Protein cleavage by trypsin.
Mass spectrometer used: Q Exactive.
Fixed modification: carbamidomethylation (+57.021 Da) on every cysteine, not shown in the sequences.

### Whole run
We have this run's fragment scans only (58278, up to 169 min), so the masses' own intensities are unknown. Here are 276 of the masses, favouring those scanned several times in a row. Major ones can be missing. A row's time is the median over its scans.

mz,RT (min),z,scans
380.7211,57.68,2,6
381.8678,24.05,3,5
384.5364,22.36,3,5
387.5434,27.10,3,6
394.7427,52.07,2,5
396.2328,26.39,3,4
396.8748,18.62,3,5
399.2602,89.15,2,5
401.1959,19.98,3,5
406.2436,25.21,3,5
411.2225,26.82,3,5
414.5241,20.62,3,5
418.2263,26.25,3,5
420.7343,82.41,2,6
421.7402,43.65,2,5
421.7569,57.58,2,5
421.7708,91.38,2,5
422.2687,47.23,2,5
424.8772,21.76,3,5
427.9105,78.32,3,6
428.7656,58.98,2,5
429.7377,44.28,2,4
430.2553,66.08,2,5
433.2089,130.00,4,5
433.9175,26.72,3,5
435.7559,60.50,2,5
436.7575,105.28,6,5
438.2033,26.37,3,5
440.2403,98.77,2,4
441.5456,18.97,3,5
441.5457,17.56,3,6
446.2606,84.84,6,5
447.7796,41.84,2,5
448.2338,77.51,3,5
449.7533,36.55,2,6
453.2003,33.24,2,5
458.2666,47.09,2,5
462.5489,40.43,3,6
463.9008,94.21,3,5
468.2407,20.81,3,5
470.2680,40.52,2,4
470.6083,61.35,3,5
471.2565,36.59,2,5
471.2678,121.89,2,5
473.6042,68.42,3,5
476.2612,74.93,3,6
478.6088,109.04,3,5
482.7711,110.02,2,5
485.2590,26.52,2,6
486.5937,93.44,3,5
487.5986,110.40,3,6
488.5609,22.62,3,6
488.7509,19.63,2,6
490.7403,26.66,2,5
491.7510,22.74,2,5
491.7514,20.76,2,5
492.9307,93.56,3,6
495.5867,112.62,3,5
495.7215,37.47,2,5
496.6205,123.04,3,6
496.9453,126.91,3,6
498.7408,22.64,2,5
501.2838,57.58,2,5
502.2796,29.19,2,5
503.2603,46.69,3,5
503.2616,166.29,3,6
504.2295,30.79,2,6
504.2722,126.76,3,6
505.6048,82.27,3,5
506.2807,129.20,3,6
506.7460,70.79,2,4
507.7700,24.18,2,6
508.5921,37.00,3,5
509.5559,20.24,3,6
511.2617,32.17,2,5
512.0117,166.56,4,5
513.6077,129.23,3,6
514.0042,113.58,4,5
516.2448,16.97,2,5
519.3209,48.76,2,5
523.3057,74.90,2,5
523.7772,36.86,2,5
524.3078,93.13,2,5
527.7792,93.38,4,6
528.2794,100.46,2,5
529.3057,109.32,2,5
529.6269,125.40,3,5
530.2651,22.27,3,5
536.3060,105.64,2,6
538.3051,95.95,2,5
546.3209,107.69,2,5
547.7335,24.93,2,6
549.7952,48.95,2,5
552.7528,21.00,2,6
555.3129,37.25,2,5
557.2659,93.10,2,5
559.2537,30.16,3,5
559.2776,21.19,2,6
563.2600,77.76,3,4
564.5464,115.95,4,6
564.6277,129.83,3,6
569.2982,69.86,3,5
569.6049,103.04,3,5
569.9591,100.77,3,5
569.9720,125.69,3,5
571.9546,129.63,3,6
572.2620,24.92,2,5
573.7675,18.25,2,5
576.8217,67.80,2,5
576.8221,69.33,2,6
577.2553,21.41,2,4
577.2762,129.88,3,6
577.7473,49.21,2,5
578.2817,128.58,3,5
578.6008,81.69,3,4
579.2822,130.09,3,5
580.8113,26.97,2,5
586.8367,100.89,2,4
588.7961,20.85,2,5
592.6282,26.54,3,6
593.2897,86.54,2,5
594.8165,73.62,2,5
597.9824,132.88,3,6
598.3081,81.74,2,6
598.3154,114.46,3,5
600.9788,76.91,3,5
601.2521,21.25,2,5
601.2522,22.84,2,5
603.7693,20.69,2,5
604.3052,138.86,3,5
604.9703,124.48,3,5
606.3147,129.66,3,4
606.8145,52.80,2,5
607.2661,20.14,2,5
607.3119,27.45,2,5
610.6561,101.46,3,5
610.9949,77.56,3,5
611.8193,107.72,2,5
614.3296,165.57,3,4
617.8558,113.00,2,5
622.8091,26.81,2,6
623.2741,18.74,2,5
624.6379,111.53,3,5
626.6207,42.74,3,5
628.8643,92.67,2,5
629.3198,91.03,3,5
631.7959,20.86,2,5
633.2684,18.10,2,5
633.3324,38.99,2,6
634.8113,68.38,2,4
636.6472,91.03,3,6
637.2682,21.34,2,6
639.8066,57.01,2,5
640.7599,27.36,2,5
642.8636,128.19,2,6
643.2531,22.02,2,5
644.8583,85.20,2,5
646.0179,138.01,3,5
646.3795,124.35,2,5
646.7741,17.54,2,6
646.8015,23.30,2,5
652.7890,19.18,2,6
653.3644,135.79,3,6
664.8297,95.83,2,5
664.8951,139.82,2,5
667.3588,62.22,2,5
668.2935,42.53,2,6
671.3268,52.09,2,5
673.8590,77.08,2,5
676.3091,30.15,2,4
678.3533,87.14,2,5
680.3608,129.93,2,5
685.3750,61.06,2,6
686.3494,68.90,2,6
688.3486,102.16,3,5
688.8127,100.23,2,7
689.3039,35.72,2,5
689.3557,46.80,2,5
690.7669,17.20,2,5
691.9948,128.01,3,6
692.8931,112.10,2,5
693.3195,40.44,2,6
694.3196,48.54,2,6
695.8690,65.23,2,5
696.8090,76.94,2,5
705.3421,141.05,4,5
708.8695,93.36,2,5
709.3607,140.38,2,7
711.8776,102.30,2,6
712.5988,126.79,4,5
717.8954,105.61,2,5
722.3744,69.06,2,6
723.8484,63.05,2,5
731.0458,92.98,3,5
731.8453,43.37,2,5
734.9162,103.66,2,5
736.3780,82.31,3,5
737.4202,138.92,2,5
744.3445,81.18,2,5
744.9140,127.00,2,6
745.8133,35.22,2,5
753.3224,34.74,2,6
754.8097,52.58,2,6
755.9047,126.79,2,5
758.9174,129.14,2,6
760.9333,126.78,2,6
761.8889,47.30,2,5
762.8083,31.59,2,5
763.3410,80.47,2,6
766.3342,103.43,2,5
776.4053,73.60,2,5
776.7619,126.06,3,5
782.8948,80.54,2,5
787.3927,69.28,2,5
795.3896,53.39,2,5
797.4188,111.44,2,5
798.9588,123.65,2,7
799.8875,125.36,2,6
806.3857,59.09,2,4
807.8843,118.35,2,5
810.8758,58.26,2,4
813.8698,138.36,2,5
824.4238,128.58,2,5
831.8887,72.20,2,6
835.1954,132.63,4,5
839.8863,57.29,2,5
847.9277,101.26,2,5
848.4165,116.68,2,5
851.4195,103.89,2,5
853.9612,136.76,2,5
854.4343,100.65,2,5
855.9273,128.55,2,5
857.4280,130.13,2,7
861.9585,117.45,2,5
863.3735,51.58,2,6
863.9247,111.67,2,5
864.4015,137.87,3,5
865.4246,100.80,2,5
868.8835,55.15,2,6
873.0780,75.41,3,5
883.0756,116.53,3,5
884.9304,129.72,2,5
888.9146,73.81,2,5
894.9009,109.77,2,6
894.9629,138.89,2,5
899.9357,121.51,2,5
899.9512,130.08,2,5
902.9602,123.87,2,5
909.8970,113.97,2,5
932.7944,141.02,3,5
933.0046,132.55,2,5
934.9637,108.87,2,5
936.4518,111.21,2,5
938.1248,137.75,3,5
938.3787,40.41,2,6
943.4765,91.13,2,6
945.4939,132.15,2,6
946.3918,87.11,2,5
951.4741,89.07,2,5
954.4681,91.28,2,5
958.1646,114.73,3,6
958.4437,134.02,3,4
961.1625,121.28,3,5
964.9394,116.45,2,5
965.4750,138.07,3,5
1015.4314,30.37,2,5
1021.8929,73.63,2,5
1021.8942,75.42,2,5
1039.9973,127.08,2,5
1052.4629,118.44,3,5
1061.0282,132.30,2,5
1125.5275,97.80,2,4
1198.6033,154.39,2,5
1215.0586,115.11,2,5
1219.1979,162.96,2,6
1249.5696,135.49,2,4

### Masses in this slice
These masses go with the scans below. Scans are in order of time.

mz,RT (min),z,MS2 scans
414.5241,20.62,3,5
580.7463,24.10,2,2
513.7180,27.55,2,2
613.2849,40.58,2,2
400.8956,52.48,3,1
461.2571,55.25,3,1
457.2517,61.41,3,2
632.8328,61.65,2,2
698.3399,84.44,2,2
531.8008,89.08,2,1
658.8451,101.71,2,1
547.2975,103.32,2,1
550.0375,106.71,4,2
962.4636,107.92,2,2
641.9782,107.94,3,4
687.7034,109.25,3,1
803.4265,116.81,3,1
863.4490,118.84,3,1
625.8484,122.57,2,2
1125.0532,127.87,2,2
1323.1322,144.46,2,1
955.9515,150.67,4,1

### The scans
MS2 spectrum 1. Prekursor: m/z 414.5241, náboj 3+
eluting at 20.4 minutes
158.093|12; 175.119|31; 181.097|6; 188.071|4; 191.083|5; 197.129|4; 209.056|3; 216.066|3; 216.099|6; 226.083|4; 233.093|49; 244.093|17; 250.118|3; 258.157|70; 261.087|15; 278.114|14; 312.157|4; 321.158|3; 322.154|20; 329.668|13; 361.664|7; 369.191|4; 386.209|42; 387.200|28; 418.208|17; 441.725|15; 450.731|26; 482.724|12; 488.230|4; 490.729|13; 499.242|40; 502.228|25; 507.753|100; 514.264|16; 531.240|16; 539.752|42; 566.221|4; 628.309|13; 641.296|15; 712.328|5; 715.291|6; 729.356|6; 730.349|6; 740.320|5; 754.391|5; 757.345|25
Peptide candidates:
- YNEIRDEM(+15.99)R, 99%
Matched peaks: 158.09 is y1-NH3, 175.12 is y1, 250.12 is a2, 258.16 is y2-CH4SO, 261.09 is b2-NH3, 278.11 is b2, 322.15 is y2, 329.67 is b5-H2O^2+, 361.66 is y5^2+, 386.21 is y6-CH4SO^2+, 387.20 is y3-CH4SO, 418.21 is y6^2+, 450.73 is y7-CH4SO^2+, 482.72 is y7^2+, 502.23 is b4-H2O, 507.75 is y8-CH4SO^2+, 514.26 is int EIRD, 531.24 is y8-NH3^2+, 539.75 is y8^2+, 566.22 is y4

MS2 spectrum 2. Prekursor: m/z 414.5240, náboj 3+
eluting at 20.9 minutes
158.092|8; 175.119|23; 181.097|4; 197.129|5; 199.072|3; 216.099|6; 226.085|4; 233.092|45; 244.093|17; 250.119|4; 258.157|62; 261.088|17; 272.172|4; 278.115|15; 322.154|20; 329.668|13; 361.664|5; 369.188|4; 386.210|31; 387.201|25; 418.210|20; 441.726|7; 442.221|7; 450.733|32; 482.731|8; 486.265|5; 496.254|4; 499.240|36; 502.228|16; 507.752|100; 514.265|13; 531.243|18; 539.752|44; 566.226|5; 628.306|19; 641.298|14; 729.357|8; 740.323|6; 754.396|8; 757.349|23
Same precursor as scan 1. Recurring here: that scan's b2, y1, y2, y4, y5^2+, y6^2+, y7^2+ and y8^2+.
Peptide candidates:
- YNEIRDEM(+15.99)R, 99%
Matched peaks: 158.09 is y1-NH3, 175.12 is y1, 250.12 is a2, 258.16 is y2-CH4SO, 261.09 is b2-NH3, 278.12 is b2, 322.15 is y2, 329.67 is b5-H2O^2+, 361.66 is y5^2+, 386.21 is y6-CH4SO^2+, 387.20 is y3-CH4SO, 418.21 is y6^2+, 450.73 is y7-CH4SO^2+, 482.73 is y7^2+, 502.23 is b4-H2O, 507.75 is y8-CH4SO^2+, 514.27 is int EIRD, 531.24 is y8-NH3^2+, 539.75 is y8^2+, 566.23 is y4

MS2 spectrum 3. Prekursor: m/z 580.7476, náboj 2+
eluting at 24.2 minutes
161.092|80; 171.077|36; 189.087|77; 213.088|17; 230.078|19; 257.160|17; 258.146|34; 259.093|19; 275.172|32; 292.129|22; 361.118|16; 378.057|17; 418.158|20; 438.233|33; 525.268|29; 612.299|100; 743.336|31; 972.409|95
Peptide candidates:
- STNDMSSYQK, 99%
Matched peaks: 161.09 is a2, 171.08 is b2-H2O, 189.09 is b2, 230.08 is int ND, 257.16 is y2-H2O, 258.15 is y2-NH3, 275.17 is y2, 292.13 is int YQ, 361.12 is int NDM, 418.16 is b4, 438.23 is y3, 525.27 is y4, 612.30 is y5, 743.34 is y6, 972.41 is y8

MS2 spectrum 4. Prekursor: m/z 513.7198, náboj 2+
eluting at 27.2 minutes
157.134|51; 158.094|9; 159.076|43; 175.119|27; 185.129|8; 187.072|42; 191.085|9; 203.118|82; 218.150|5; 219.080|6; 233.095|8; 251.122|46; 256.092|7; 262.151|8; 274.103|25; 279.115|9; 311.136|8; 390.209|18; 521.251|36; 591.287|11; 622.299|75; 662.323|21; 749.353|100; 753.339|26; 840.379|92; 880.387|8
Peptide candidates:
- GESMTMQSR, 99%
Matched peaks: 158.09 is y1-NH3, 159.08 is a2, 175.12 is y1, 187.07 is b2, 191.09 is int SM-CO, 219.08 is int SM, 233.10 is int MT, 256.09 is b3-H2O, 262.15 is y2, 274.10 is b3, 390.21 is y3, 521.25 is y4, 622.30 is y5, 753.34 is y6, 840.38 is y7

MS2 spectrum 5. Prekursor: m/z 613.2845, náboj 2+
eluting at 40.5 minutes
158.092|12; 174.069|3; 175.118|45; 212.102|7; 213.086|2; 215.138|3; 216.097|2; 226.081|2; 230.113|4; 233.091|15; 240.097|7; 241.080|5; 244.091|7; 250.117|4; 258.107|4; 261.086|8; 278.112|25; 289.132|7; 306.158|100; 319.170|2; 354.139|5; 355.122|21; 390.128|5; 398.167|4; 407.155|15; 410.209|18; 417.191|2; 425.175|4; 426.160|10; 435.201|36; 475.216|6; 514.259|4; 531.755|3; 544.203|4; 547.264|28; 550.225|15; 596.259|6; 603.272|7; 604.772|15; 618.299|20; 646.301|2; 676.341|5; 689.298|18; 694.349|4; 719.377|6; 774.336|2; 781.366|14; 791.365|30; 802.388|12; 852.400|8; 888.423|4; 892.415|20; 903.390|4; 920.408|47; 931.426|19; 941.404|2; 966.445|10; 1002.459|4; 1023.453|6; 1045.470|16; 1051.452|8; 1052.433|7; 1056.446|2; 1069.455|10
Compared with scan 2, this peptide measures about 16.00 Da lighter. Recurring here: that scan's b2 and y1. Shifted by that mass, divided by the ion's charge: scan 2's y2 to 306.16, y4 to 550.23, y6^2+ to 410.21, y8^2+ to 531.76.
Peptide candidates:
- YNEIRDEMR, 99%
Matched peaks: 158.09 is y1-NH3, 175.12 is y1, 216.10 is int NE-CO, 226.08 is int NE-H2O, 244.09 is int NE, 250.12 is a2, 261.09 is b2-NH3, 278.11 is b2, 289.13 is y2-NH3, 306.16 is y2, 390.13 is b3-NH3, 407.16 is b3, 410.21 is y6^2+, 417.19 is y3-H2O, 435.20 is y3, 514.26 is int EIRD, 531.76 is y8^2+, 550.23 is y4, 604.77 is precursor-NH3^2+, 676.34 is b5, 689.30 is y5-NH3, 774.34 is b6-NH3, 791.37 is b6, 802.39 is y6-NH3, 892.42 is a7, 903.39 is b7-NH3, 920.41 is b7, 931.43 is y7-NH3, 1023.45 is a8, 1045.47 is y8-NH3, 1051.45 is b8

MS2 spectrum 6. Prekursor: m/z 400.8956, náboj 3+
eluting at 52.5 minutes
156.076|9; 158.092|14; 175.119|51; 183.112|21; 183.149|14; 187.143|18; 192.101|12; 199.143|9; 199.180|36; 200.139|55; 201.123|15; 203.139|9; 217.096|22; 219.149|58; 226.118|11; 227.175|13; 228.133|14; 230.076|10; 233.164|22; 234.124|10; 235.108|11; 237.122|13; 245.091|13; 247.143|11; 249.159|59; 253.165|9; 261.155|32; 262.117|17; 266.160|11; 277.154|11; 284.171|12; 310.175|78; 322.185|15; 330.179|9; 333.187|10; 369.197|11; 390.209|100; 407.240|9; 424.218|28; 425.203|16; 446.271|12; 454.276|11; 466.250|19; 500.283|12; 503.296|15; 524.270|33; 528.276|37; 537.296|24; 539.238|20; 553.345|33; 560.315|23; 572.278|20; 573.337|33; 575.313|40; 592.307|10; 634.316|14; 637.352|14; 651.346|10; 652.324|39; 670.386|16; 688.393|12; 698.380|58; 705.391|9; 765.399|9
Peptide candidates:
- IREELGLGSAR, 98%
Matched peaks: 158.09 is y1-NH3, 175.12 is y1, 228.13 is int GLG, 253.17 is b2-NH3, 333.19 is y3, 390.21 is y4, 466.25 is y9^2+, 500.28 is a4, 503.30 is y5, 528.28 is b4, 560.32 is y6, 670.39 is a6, 698.38 is b6

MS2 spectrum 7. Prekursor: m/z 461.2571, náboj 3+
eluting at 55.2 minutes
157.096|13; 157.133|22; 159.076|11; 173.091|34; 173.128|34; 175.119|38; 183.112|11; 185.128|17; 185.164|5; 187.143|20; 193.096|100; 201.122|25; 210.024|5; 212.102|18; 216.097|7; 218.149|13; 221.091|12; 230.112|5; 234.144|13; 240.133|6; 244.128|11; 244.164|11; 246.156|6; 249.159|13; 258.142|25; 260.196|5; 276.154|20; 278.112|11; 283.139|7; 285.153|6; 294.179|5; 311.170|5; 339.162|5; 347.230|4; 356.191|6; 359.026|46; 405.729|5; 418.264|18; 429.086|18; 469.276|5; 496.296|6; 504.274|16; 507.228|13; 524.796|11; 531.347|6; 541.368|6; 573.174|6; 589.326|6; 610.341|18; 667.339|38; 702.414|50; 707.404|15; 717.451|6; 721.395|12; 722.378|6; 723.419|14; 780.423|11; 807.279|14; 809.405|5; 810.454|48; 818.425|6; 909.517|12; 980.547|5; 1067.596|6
Peptide candidates:
- TAAASAVSINHLAR, 99%
Matched peaks: 173.09 is b2, 175.12 is y1, 212.10 is int AAS-H2O, 230.11 is int AAS, 240.13 is int SAV-H2O, 244.13 is b3, 246.16 is y2, 258.14 is int SAV, 405.73 is y7^2+, 496.30 is y4, 610.34 is y5, 723.42 is y6, 810.45 is y7, 909.52 is y8, 980.55 is y9, 1067.60 is y10

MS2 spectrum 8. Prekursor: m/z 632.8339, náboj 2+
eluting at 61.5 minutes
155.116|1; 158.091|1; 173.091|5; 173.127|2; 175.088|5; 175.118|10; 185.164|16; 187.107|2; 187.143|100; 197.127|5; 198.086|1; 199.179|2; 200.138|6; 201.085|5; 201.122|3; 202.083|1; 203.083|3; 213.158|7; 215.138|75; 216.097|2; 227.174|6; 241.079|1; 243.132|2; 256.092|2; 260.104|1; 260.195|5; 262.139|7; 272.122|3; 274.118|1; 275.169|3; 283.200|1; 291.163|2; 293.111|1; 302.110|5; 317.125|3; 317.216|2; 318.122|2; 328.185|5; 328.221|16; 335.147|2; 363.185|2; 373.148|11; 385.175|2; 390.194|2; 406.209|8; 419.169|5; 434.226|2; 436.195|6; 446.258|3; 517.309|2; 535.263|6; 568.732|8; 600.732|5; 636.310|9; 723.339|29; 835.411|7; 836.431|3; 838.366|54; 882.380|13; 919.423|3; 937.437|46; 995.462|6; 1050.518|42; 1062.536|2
Peptide candidates:
- TIIVDSTVTCR, 99%
Matched peaks: 158.09 is y1-NH3, 173.13 is int TV-CO, 175.12 is y1, 185.16 is int IV-CO, 187.14 is a2, 197.13 is b2-H2O, 199.18 is int II-CO, 201.12 is int TV, 213.16 is int IV, 215.14 is b2, 227.17 is int II, 318.12 is y2-NH3, 328.19 is int IVD, 328.22 is b3, 335.15 is y2, 419.17 is y3-NH3, 436.20 is y3, 535.26 is y4, 636.31 is y5, 723.34 is y6, 838.37 is y7, 919.42 is y8-H2O, 937.44 is y8, 1050.52 is y9

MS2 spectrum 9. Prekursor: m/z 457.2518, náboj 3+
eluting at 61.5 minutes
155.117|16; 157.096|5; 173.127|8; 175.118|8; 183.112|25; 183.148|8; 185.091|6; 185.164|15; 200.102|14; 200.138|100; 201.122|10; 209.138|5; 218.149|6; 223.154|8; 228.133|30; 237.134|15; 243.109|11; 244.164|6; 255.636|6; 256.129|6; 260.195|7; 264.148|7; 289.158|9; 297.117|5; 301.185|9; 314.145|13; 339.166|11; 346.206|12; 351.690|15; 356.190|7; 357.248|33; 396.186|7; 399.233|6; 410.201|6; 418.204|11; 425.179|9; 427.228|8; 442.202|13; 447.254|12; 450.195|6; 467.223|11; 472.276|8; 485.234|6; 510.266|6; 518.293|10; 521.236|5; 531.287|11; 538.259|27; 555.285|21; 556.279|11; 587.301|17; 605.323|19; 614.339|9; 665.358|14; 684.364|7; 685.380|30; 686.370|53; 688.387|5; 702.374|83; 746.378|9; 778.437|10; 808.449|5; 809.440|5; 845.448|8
Peptide candidates:
- GAAQNIIPSATGAAK, 98%
Matched peaks: 200.10 is b3, 200.14 is y2-H2O, 201.12 is y2-NH3, 218.15 is y2, 256.13 is int PSA, 314.15 is int AQN, 346.21 is y4, 351.69 is y8^2+, 356.19 is int QNI, 425.18 is b5-NH3, 427.23 is int AQNI, 442.20 is b5, 447.25 is y5, 485.23 is int PSATGA, 518.29 is y6, 538.26 is b6-NH3, 555.29 is b6, 605.32 is y7, 684.36 is y8-H2O, 702.37 is y8

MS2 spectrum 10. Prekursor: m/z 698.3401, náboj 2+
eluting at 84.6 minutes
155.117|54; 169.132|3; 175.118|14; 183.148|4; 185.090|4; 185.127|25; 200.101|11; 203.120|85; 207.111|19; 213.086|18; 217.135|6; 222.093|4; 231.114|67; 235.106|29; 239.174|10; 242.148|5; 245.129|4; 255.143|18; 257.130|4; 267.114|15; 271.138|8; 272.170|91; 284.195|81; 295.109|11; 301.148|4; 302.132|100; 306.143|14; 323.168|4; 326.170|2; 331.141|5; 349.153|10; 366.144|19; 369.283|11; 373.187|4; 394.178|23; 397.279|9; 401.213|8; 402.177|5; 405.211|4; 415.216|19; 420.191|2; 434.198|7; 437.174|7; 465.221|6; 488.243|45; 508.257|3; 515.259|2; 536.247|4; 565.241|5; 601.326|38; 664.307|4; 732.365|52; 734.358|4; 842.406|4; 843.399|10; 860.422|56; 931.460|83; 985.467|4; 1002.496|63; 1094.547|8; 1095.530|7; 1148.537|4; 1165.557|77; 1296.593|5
Peptide candidates:
- VMYAAEMLSQPR, 99%
Matched peaks: 175.12 is y1, 203.12 is a2, 207.11 is int YA-CO, 217.14 is int ML-CO, 231.11 is b2, 235.11 is int YA, 245.13 is int ML, 255.14 is y2-NH3, 267.11 is int MY-CO, 272.17 is y2, 295.11 is int MY, 306.14 is int YAA, 366.14 is int MYA, 394.18 is b3, 508.26 is a5, 536.25 is b5, 842.41 is y7-H2O, 843.40 is y7-NH3, 860.42 is y7, 931.46 is y8, 985.47 is y9-NH3, 1002.50 is y9, 1148.54 is y10-NH3, 1165.56 is y10, 1296.59 is y11

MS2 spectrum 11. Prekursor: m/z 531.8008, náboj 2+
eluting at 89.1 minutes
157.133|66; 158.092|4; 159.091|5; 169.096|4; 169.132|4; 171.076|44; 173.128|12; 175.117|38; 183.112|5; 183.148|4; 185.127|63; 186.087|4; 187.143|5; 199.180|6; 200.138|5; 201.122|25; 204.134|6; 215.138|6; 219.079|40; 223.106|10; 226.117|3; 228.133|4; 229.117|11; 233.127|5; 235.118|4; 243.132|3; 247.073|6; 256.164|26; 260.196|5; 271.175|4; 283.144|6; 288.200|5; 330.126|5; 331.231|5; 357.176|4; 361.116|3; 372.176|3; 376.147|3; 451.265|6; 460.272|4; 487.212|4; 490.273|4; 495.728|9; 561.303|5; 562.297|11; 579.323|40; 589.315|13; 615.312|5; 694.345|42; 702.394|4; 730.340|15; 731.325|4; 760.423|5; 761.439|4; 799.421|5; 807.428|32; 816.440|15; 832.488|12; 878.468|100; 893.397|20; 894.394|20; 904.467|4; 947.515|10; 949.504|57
Peptide candidates:
- IAALDQYIR, 99%
Matched peaks: 157.13 is a2, 158.09 is y1-NH3, 175.12 is y1, 185.13 is b2, 201.12 is int LD-CO, 229.12 is int LD, 256.16 is b3, 271.18 is y2-NH3, 288.20 is y2, 357.18 is int LDQ, 451.27 is y3, 562.30 is y4-NH3, 579.32 is y4, 694.35 is y5, 807.43 is y6, 878.47 is y7, 949.50 is y8

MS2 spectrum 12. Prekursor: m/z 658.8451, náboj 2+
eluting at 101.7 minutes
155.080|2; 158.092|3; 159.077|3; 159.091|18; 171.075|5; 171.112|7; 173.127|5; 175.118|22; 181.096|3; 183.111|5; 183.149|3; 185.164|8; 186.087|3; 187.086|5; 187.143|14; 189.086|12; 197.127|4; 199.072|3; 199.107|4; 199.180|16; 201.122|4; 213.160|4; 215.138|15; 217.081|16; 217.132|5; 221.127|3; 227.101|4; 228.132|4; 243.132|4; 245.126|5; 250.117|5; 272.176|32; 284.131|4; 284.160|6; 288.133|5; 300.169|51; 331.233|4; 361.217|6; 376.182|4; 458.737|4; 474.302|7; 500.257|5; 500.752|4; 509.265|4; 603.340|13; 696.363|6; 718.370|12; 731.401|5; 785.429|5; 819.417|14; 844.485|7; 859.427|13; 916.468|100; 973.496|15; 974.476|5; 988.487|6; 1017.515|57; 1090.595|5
Peptide candidates:
- IWTPTDELSVR, 99%
Matched peaks: 158.09 is y1-NH3, 159.09 is imm(W), 171.11 is int TP-CO, 173.13 is int LS-CO, 175.12 is y1, 181.10 is int TP-H2O, 183.11 is int LS-H2O, 189.09 is int TD-CO, 199.07 is int TD-H2O, 199.11 is int TP, 201.12 is int LS, 215.14 is int EL-CO, 217.08 is int TD, 243.13 is int EL, 272.18 is a2, 288.13 is int WT, 300.17 is b2, 361.22 is y3, 458.74 is y8^2+, 474.30 is y4, 500.26 is y9-H2O^2+, 500.75 is y9-NH3^2+, 509.27 is y9^2+, 603.34 is y5, 718.37 is y6, 819.42 is y7, 916.47 is y8, 1017.52 is y9

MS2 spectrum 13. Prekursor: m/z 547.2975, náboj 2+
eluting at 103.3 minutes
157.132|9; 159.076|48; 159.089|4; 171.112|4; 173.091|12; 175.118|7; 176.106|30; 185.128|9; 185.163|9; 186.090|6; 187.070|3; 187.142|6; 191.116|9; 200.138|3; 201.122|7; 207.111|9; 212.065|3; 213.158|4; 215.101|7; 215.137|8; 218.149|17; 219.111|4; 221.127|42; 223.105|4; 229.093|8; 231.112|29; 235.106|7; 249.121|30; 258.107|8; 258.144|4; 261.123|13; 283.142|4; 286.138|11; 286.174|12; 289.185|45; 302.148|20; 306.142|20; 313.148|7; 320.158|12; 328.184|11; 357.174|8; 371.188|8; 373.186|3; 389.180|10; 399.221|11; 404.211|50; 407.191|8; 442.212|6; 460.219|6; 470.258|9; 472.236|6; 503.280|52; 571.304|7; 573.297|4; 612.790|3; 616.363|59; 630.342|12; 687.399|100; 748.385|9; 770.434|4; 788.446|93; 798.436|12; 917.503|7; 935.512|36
Peptide candidates:
- SAFTALVDAAK, 99%
Matched peaks: 157.13 is int AL-CO, 159.08 is b2, 173.09 is int TA, 185.13 is int AL, 185.16 is int LV-CO, 187.07 is int DA, 191.12 is int AF-CO, 200.14 is y2-H2O, 201.12 is y2-NH3, 213.16 is int LV, 215.10 is int VD, 218.15 is y2, 219.11 is int AF, 221.13 is int FT-CO, 231.11 is int FT-H2O, 249.12 is int FT, 258.11 is int DAA, 286.14 is int VDA, 286.17 is int TAL, 289.19 is y3, 302.15 is int AFT-H2O, 306.14 is b3, 320.16 is int AFT, 328.18 is int LVD, 357.17 is int VDAA, 389.18 is b4-H2O, 399.22 is int ALVD, 404.21 is y4, 407.19 is b4, 460.22 is b5-H2O, 503.28 is y5, 573.30 is b6-H2O, 616.36 is y6, 687.40 is y7, 770.43 is y8-H2O, 788.45 is y8, 917.50 is y9-H2O, 935.51 is y9

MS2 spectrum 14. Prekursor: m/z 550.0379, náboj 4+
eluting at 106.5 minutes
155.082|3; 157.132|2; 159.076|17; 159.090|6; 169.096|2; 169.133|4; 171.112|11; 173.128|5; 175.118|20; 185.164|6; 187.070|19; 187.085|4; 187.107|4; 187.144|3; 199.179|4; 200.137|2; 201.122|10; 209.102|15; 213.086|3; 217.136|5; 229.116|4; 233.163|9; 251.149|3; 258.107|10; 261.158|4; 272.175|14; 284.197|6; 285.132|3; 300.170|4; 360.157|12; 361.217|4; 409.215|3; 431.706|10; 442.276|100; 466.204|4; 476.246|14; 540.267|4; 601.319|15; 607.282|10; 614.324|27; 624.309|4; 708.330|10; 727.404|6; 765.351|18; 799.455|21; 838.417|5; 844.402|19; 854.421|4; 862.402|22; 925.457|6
Peptide candidates:
- DAAAHFAGLAHLASHIGDPAVR, 90%
Matched peaks: 159.08 is a2, 169.10 is int PA, 171.11 is int GL, 175.12 is y1, 187.07 is b2, 209.10 is int AH, 213.09 is int DP, 251.15 is int HL, 258.11 is b3, 285.13 is int HF, 409.22 is int HLAS, 442.28 is y4, 466.20 is b5, 476.25 is y9^2+, 540.27 is y5-NH3, 614.32 is y6, 727.40 is y7, 854.42 is b9, 925.46 is b10

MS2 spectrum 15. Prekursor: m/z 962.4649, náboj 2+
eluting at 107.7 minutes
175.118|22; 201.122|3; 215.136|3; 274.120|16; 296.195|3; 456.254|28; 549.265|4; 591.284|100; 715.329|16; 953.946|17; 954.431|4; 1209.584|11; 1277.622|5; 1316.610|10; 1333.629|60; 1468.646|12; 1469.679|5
Peptide candidates:
- RALDSGDYLLNDPFGDR, 90%
Matched peaks: 175.12 is y1, 456.25 is b4, 591.28 is y5, 715.33 is b7, 953.95 is precursor-NH3^2+, 1209.58 is y10, 1316.61 is b12-NH3, 1333.63 is b12, 1468.65 is y13

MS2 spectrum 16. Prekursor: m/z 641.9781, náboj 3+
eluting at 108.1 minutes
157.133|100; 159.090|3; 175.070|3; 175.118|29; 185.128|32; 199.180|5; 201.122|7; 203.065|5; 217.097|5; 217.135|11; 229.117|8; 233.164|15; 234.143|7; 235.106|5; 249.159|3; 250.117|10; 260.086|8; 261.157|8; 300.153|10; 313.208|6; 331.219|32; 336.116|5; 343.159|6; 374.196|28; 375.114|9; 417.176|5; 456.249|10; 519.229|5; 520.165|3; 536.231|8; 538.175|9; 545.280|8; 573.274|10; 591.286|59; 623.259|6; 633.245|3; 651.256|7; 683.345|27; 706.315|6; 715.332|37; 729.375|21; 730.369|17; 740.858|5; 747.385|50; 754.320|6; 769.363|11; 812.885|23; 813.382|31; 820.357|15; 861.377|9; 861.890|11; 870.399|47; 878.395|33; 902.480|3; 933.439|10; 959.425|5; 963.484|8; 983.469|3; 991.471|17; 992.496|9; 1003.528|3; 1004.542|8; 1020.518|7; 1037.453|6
Peptide candidates: none found

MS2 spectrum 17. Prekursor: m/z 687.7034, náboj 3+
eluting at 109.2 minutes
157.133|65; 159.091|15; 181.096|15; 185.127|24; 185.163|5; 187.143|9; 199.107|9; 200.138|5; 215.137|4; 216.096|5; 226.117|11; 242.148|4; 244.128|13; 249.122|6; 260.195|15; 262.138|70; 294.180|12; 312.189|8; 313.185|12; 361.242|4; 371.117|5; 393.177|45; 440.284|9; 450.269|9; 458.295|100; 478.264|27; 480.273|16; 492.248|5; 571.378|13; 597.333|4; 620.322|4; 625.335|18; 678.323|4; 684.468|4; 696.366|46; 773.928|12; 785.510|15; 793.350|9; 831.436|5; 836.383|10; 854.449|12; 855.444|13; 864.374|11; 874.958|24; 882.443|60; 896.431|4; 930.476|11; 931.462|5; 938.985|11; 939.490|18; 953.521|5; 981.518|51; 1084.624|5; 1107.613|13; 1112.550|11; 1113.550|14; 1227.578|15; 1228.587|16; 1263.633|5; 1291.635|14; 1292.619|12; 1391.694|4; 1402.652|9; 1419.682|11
Peptide candidates:
- ALQSDGAQALGGGQTLIPTLK and a sodium ion in place of a proton (+21.982 Da), position not fixed by the fragments, 90%
Matched peaks: 157.13 is a2, 185.13 is b2, 242.15 is int ALG, 260.20 is y2, 294.18 is int IPT-H2O, 312.19 is int IPT, 313.19 is b3, 361.24 is y3, 440.28 is y4-H2O, 458.30 is y4, 571.38 is y5, 684.47 is y6, 785.51 is y7, 793.35 is b8, 831.44 is y17^2+, 836.38 is a9, 864.37 is b9, 874.96 is y18^2+, 930.48 is y19-NH3^2+, 938.99 is y19^2+, 939.49 is y19^2+ 13C, 1084.62 is y11

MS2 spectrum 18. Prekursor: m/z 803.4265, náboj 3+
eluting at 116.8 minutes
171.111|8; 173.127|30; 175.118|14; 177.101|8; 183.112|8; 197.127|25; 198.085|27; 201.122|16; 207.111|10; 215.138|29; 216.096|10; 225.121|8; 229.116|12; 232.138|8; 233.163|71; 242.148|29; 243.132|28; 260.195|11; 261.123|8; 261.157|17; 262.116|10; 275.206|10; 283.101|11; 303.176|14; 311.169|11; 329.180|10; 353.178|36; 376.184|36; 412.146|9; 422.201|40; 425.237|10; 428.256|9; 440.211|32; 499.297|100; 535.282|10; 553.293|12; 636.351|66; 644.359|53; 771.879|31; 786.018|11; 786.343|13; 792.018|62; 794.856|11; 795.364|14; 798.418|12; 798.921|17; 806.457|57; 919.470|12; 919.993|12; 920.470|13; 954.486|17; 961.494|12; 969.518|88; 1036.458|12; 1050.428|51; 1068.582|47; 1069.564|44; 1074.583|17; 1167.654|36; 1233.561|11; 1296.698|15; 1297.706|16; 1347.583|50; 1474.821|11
Peptide candidates:
- ELQSLLEGNGAEVVYGIHPVAGR, 99%
Matched peaks: 171.11 is int GI, 173.13 is int SL-CO, 175.12 is y1, 183.11 is int SL-H2O, 197.13 is int PV, 198.09 is int QS-H2O, 201.12 is int SL, 215.14 is a2, 216.10 is int QS, 225.12 is b2-H2O, 229.12 is int EV, 232.14 is y2, 242.15 is int LQ, 243.13 is b2, 303.18 is y3, 311.17 is int LQS-H2O, 329.18 is int LQS, 353.18 is b3-H2O, 440.21 is b4-H2O, 499.30 is y5, 553.29 is b5-H2O, 636.35 is y6, 798.42 is y16^2+, 798.92 is y16^2+ 13C, 806.46 is y8, 919.47 is y18^2+, 969.52 is y9, 1068.58 is y10, 1167.65 is y11, 1296.70 is y12, 1297.71 is y12 13C

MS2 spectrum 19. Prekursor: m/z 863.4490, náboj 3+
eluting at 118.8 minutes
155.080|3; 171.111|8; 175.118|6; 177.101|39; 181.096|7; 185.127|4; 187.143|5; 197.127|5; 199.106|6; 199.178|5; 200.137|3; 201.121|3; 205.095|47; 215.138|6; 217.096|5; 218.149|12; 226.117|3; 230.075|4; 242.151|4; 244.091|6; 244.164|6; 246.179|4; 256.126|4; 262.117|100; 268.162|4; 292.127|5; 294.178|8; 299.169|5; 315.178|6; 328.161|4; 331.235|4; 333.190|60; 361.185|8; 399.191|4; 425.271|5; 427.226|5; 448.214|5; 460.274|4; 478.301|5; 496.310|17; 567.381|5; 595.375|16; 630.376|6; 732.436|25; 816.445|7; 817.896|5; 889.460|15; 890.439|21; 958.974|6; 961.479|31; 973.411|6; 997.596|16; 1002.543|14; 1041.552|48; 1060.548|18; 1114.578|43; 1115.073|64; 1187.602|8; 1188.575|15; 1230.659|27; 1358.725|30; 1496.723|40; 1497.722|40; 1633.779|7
Peptide candidates:
- GFGVPTLIAVHPENDPQGEGLEIAK, 99%
Matched peaks: 177.10 is a2, 200.14 is y2-H2O, 201.12 is y2-NH3, 205.10 is b2, 218.15 is y2, 244.09 is int GEG, 262.12 is b3, 331.24 is y3, 333.19 is a4, 361.19 is b4, 425.27 is int PTLI, 460.27 is y4, 496.31 is int PTLIA, 595.38 is int PTLIAV, 630.38 is y6, 816.45 is y8, 958.97 is y18^2+, 1041.55 is y10, 1114.58 is y21^2+, 1115.07 is y21^2+ 13C, 1496.72 is y14, 1497.72 is y14 13C, 1633.78 is y15

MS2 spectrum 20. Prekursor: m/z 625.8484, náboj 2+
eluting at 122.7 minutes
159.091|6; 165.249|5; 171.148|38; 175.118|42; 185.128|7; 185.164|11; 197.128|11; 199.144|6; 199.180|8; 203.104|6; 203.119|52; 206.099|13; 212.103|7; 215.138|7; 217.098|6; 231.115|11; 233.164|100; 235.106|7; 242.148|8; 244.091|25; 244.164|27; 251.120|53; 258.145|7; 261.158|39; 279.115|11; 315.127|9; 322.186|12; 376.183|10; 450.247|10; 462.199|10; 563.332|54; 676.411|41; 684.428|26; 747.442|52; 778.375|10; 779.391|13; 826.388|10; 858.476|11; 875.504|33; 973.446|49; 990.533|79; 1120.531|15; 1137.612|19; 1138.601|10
Peptide candidates:
- LFDQAIIQFR, 99%
Matched peaks: 175.12 is y1, 185.13 is int AI, 233.16 is a2, 242.15 is int IQ, 244.09 is int DQ, 261.16 is b2, 315.13 is int DQA, 322.19 is y2, 376.18 is b3, 450.25 is y3, 462.20 is int FDQA, 563.33 is y4, 676.41 is y5, 747.44 is y6, 858.48 is y7-NH3, 875.50 is y7, 990.53 is y8, 1137.61 is y9

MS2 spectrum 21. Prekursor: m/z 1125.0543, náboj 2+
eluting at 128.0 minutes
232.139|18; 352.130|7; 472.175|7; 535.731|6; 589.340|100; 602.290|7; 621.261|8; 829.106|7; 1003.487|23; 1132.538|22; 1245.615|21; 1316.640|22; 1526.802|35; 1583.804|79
Peptide candidates:
- FGM(+15.99)SNIGPLALEGQGGDPFLGR, 90%
Matched peaks: 232.14 is y2, 352.13 is b3, 589.34 is y5, 602.29 is b6-CH4SO, 1003.49 is y10, 1132.54 is y11, 1245.62 is y12, 1316.64 is y13, 1526.80 is y15, 1583.80 is y16

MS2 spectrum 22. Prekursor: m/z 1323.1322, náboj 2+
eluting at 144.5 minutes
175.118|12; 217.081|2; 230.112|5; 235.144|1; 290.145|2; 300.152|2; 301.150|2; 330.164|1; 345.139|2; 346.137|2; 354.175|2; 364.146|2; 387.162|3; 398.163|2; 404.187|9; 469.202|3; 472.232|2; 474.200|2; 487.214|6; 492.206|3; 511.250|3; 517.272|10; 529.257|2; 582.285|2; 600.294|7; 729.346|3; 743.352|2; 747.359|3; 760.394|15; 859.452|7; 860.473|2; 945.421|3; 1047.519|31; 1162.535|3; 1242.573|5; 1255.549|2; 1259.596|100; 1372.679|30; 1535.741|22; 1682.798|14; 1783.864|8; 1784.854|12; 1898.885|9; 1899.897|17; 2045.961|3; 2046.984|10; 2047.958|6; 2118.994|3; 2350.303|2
Peptide candidates:
- AALDTGAFDTFYLPDGMVGSVLNDR, 99%
Matched peaks: 175.12 is y1, 217.08 is int DT, 230.11 is int TGA, 290.15 is y2, 300.15 is int ALD, 330.16 is int LDT, 345.14 is int DTGA, 346.14 is int FDT-H2O, 364.15 is int FDT, 387.16 is y3-NH3, 404.19 is y3, 472.23 is b5, 511.25 is b6-H2O, 517.27 is y4, 529.26 is b6, 582.29 is b7-H2O, 600.29 is b7, 729.35 is b8-H2O, 743.35 is y7-NH3, 747.36 is b8, 760.39 is y7, 859.45 is y8, 945.42 is b10-H2O, 1047.52 is y10, 1162.54 is y11, 1242.57 is y12-NH3, 1255.55 is b12-H2O, 1259.60 is y12, 1372.68 is y13, 1535.74 is y14, 1682.80 is y15, 1783.86 is y16, 1784.85 is y16 13C, 1898.89 is y17, 1899.90 is y17 13C, 2045.96 is y18

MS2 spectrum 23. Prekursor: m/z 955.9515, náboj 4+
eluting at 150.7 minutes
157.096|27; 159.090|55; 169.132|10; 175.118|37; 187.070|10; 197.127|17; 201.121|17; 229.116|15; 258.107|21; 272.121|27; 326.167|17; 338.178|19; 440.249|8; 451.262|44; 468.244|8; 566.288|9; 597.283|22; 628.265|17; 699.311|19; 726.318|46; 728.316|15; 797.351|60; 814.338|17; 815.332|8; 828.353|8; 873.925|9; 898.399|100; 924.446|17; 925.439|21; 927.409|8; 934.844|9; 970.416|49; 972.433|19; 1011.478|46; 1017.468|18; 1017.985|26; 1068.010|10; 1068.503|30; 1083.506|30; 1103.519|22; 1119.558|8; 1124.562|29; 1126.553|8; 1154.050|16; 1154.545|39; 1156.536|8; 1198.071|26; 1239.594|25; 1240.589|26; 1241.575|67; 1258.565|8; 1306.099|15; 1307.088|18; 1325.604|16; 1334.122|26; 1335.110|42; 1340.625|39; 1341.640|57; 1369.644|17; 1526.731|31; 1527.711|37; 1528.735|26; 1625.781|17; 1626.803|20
Peptide candidates: unidentified

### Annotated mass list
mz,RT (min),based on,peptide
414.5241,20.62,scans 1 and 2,YNEIRDEM(+15.99)R
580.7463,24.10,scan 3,STNDMSSYQK
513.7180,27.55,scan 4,GESMTMQSR
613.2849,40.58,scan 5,YNEIRDEMR
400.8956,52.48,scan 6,IREELGLGSAR
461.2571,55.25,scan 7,TAAASAVSINHLAR
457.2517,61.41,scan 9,GAAQNIIPSATGAAK
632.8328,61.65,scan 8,TIIVDSTVTCR
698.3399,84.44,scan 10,VMYAAEMLSQPR
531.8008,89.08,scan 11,IAALDQYIR
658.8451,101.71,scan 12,IWTPTDELSVR
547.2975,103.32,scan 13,SAFTALVDAAK
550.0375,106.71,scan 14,DAAAHFAGLAHLASHIGDPAVR
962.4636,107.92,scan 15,RALDSGDYLLNDPFGDR
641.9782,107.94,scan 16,unknown
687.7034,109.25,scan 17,ALQSDGAQALGGGQTLIPTLK with a sodium ion in place of a proton (+21.982 Da) (unlocalised)
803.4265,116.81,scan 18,ELQSLLEGNGAEVVYGIHPVAGR
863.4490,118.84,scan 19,GFGVPTLIAVHPENDPQGEGLEIAK
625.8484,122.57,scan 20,LFDQAIIQFR
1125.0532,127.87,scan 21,FGM(+15.99)SNIGPLALEGQGGDPFLGR
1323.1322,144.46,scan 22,AALDTGAFDTFYLPDGMVGSVLNDR
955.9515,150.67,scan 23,unknown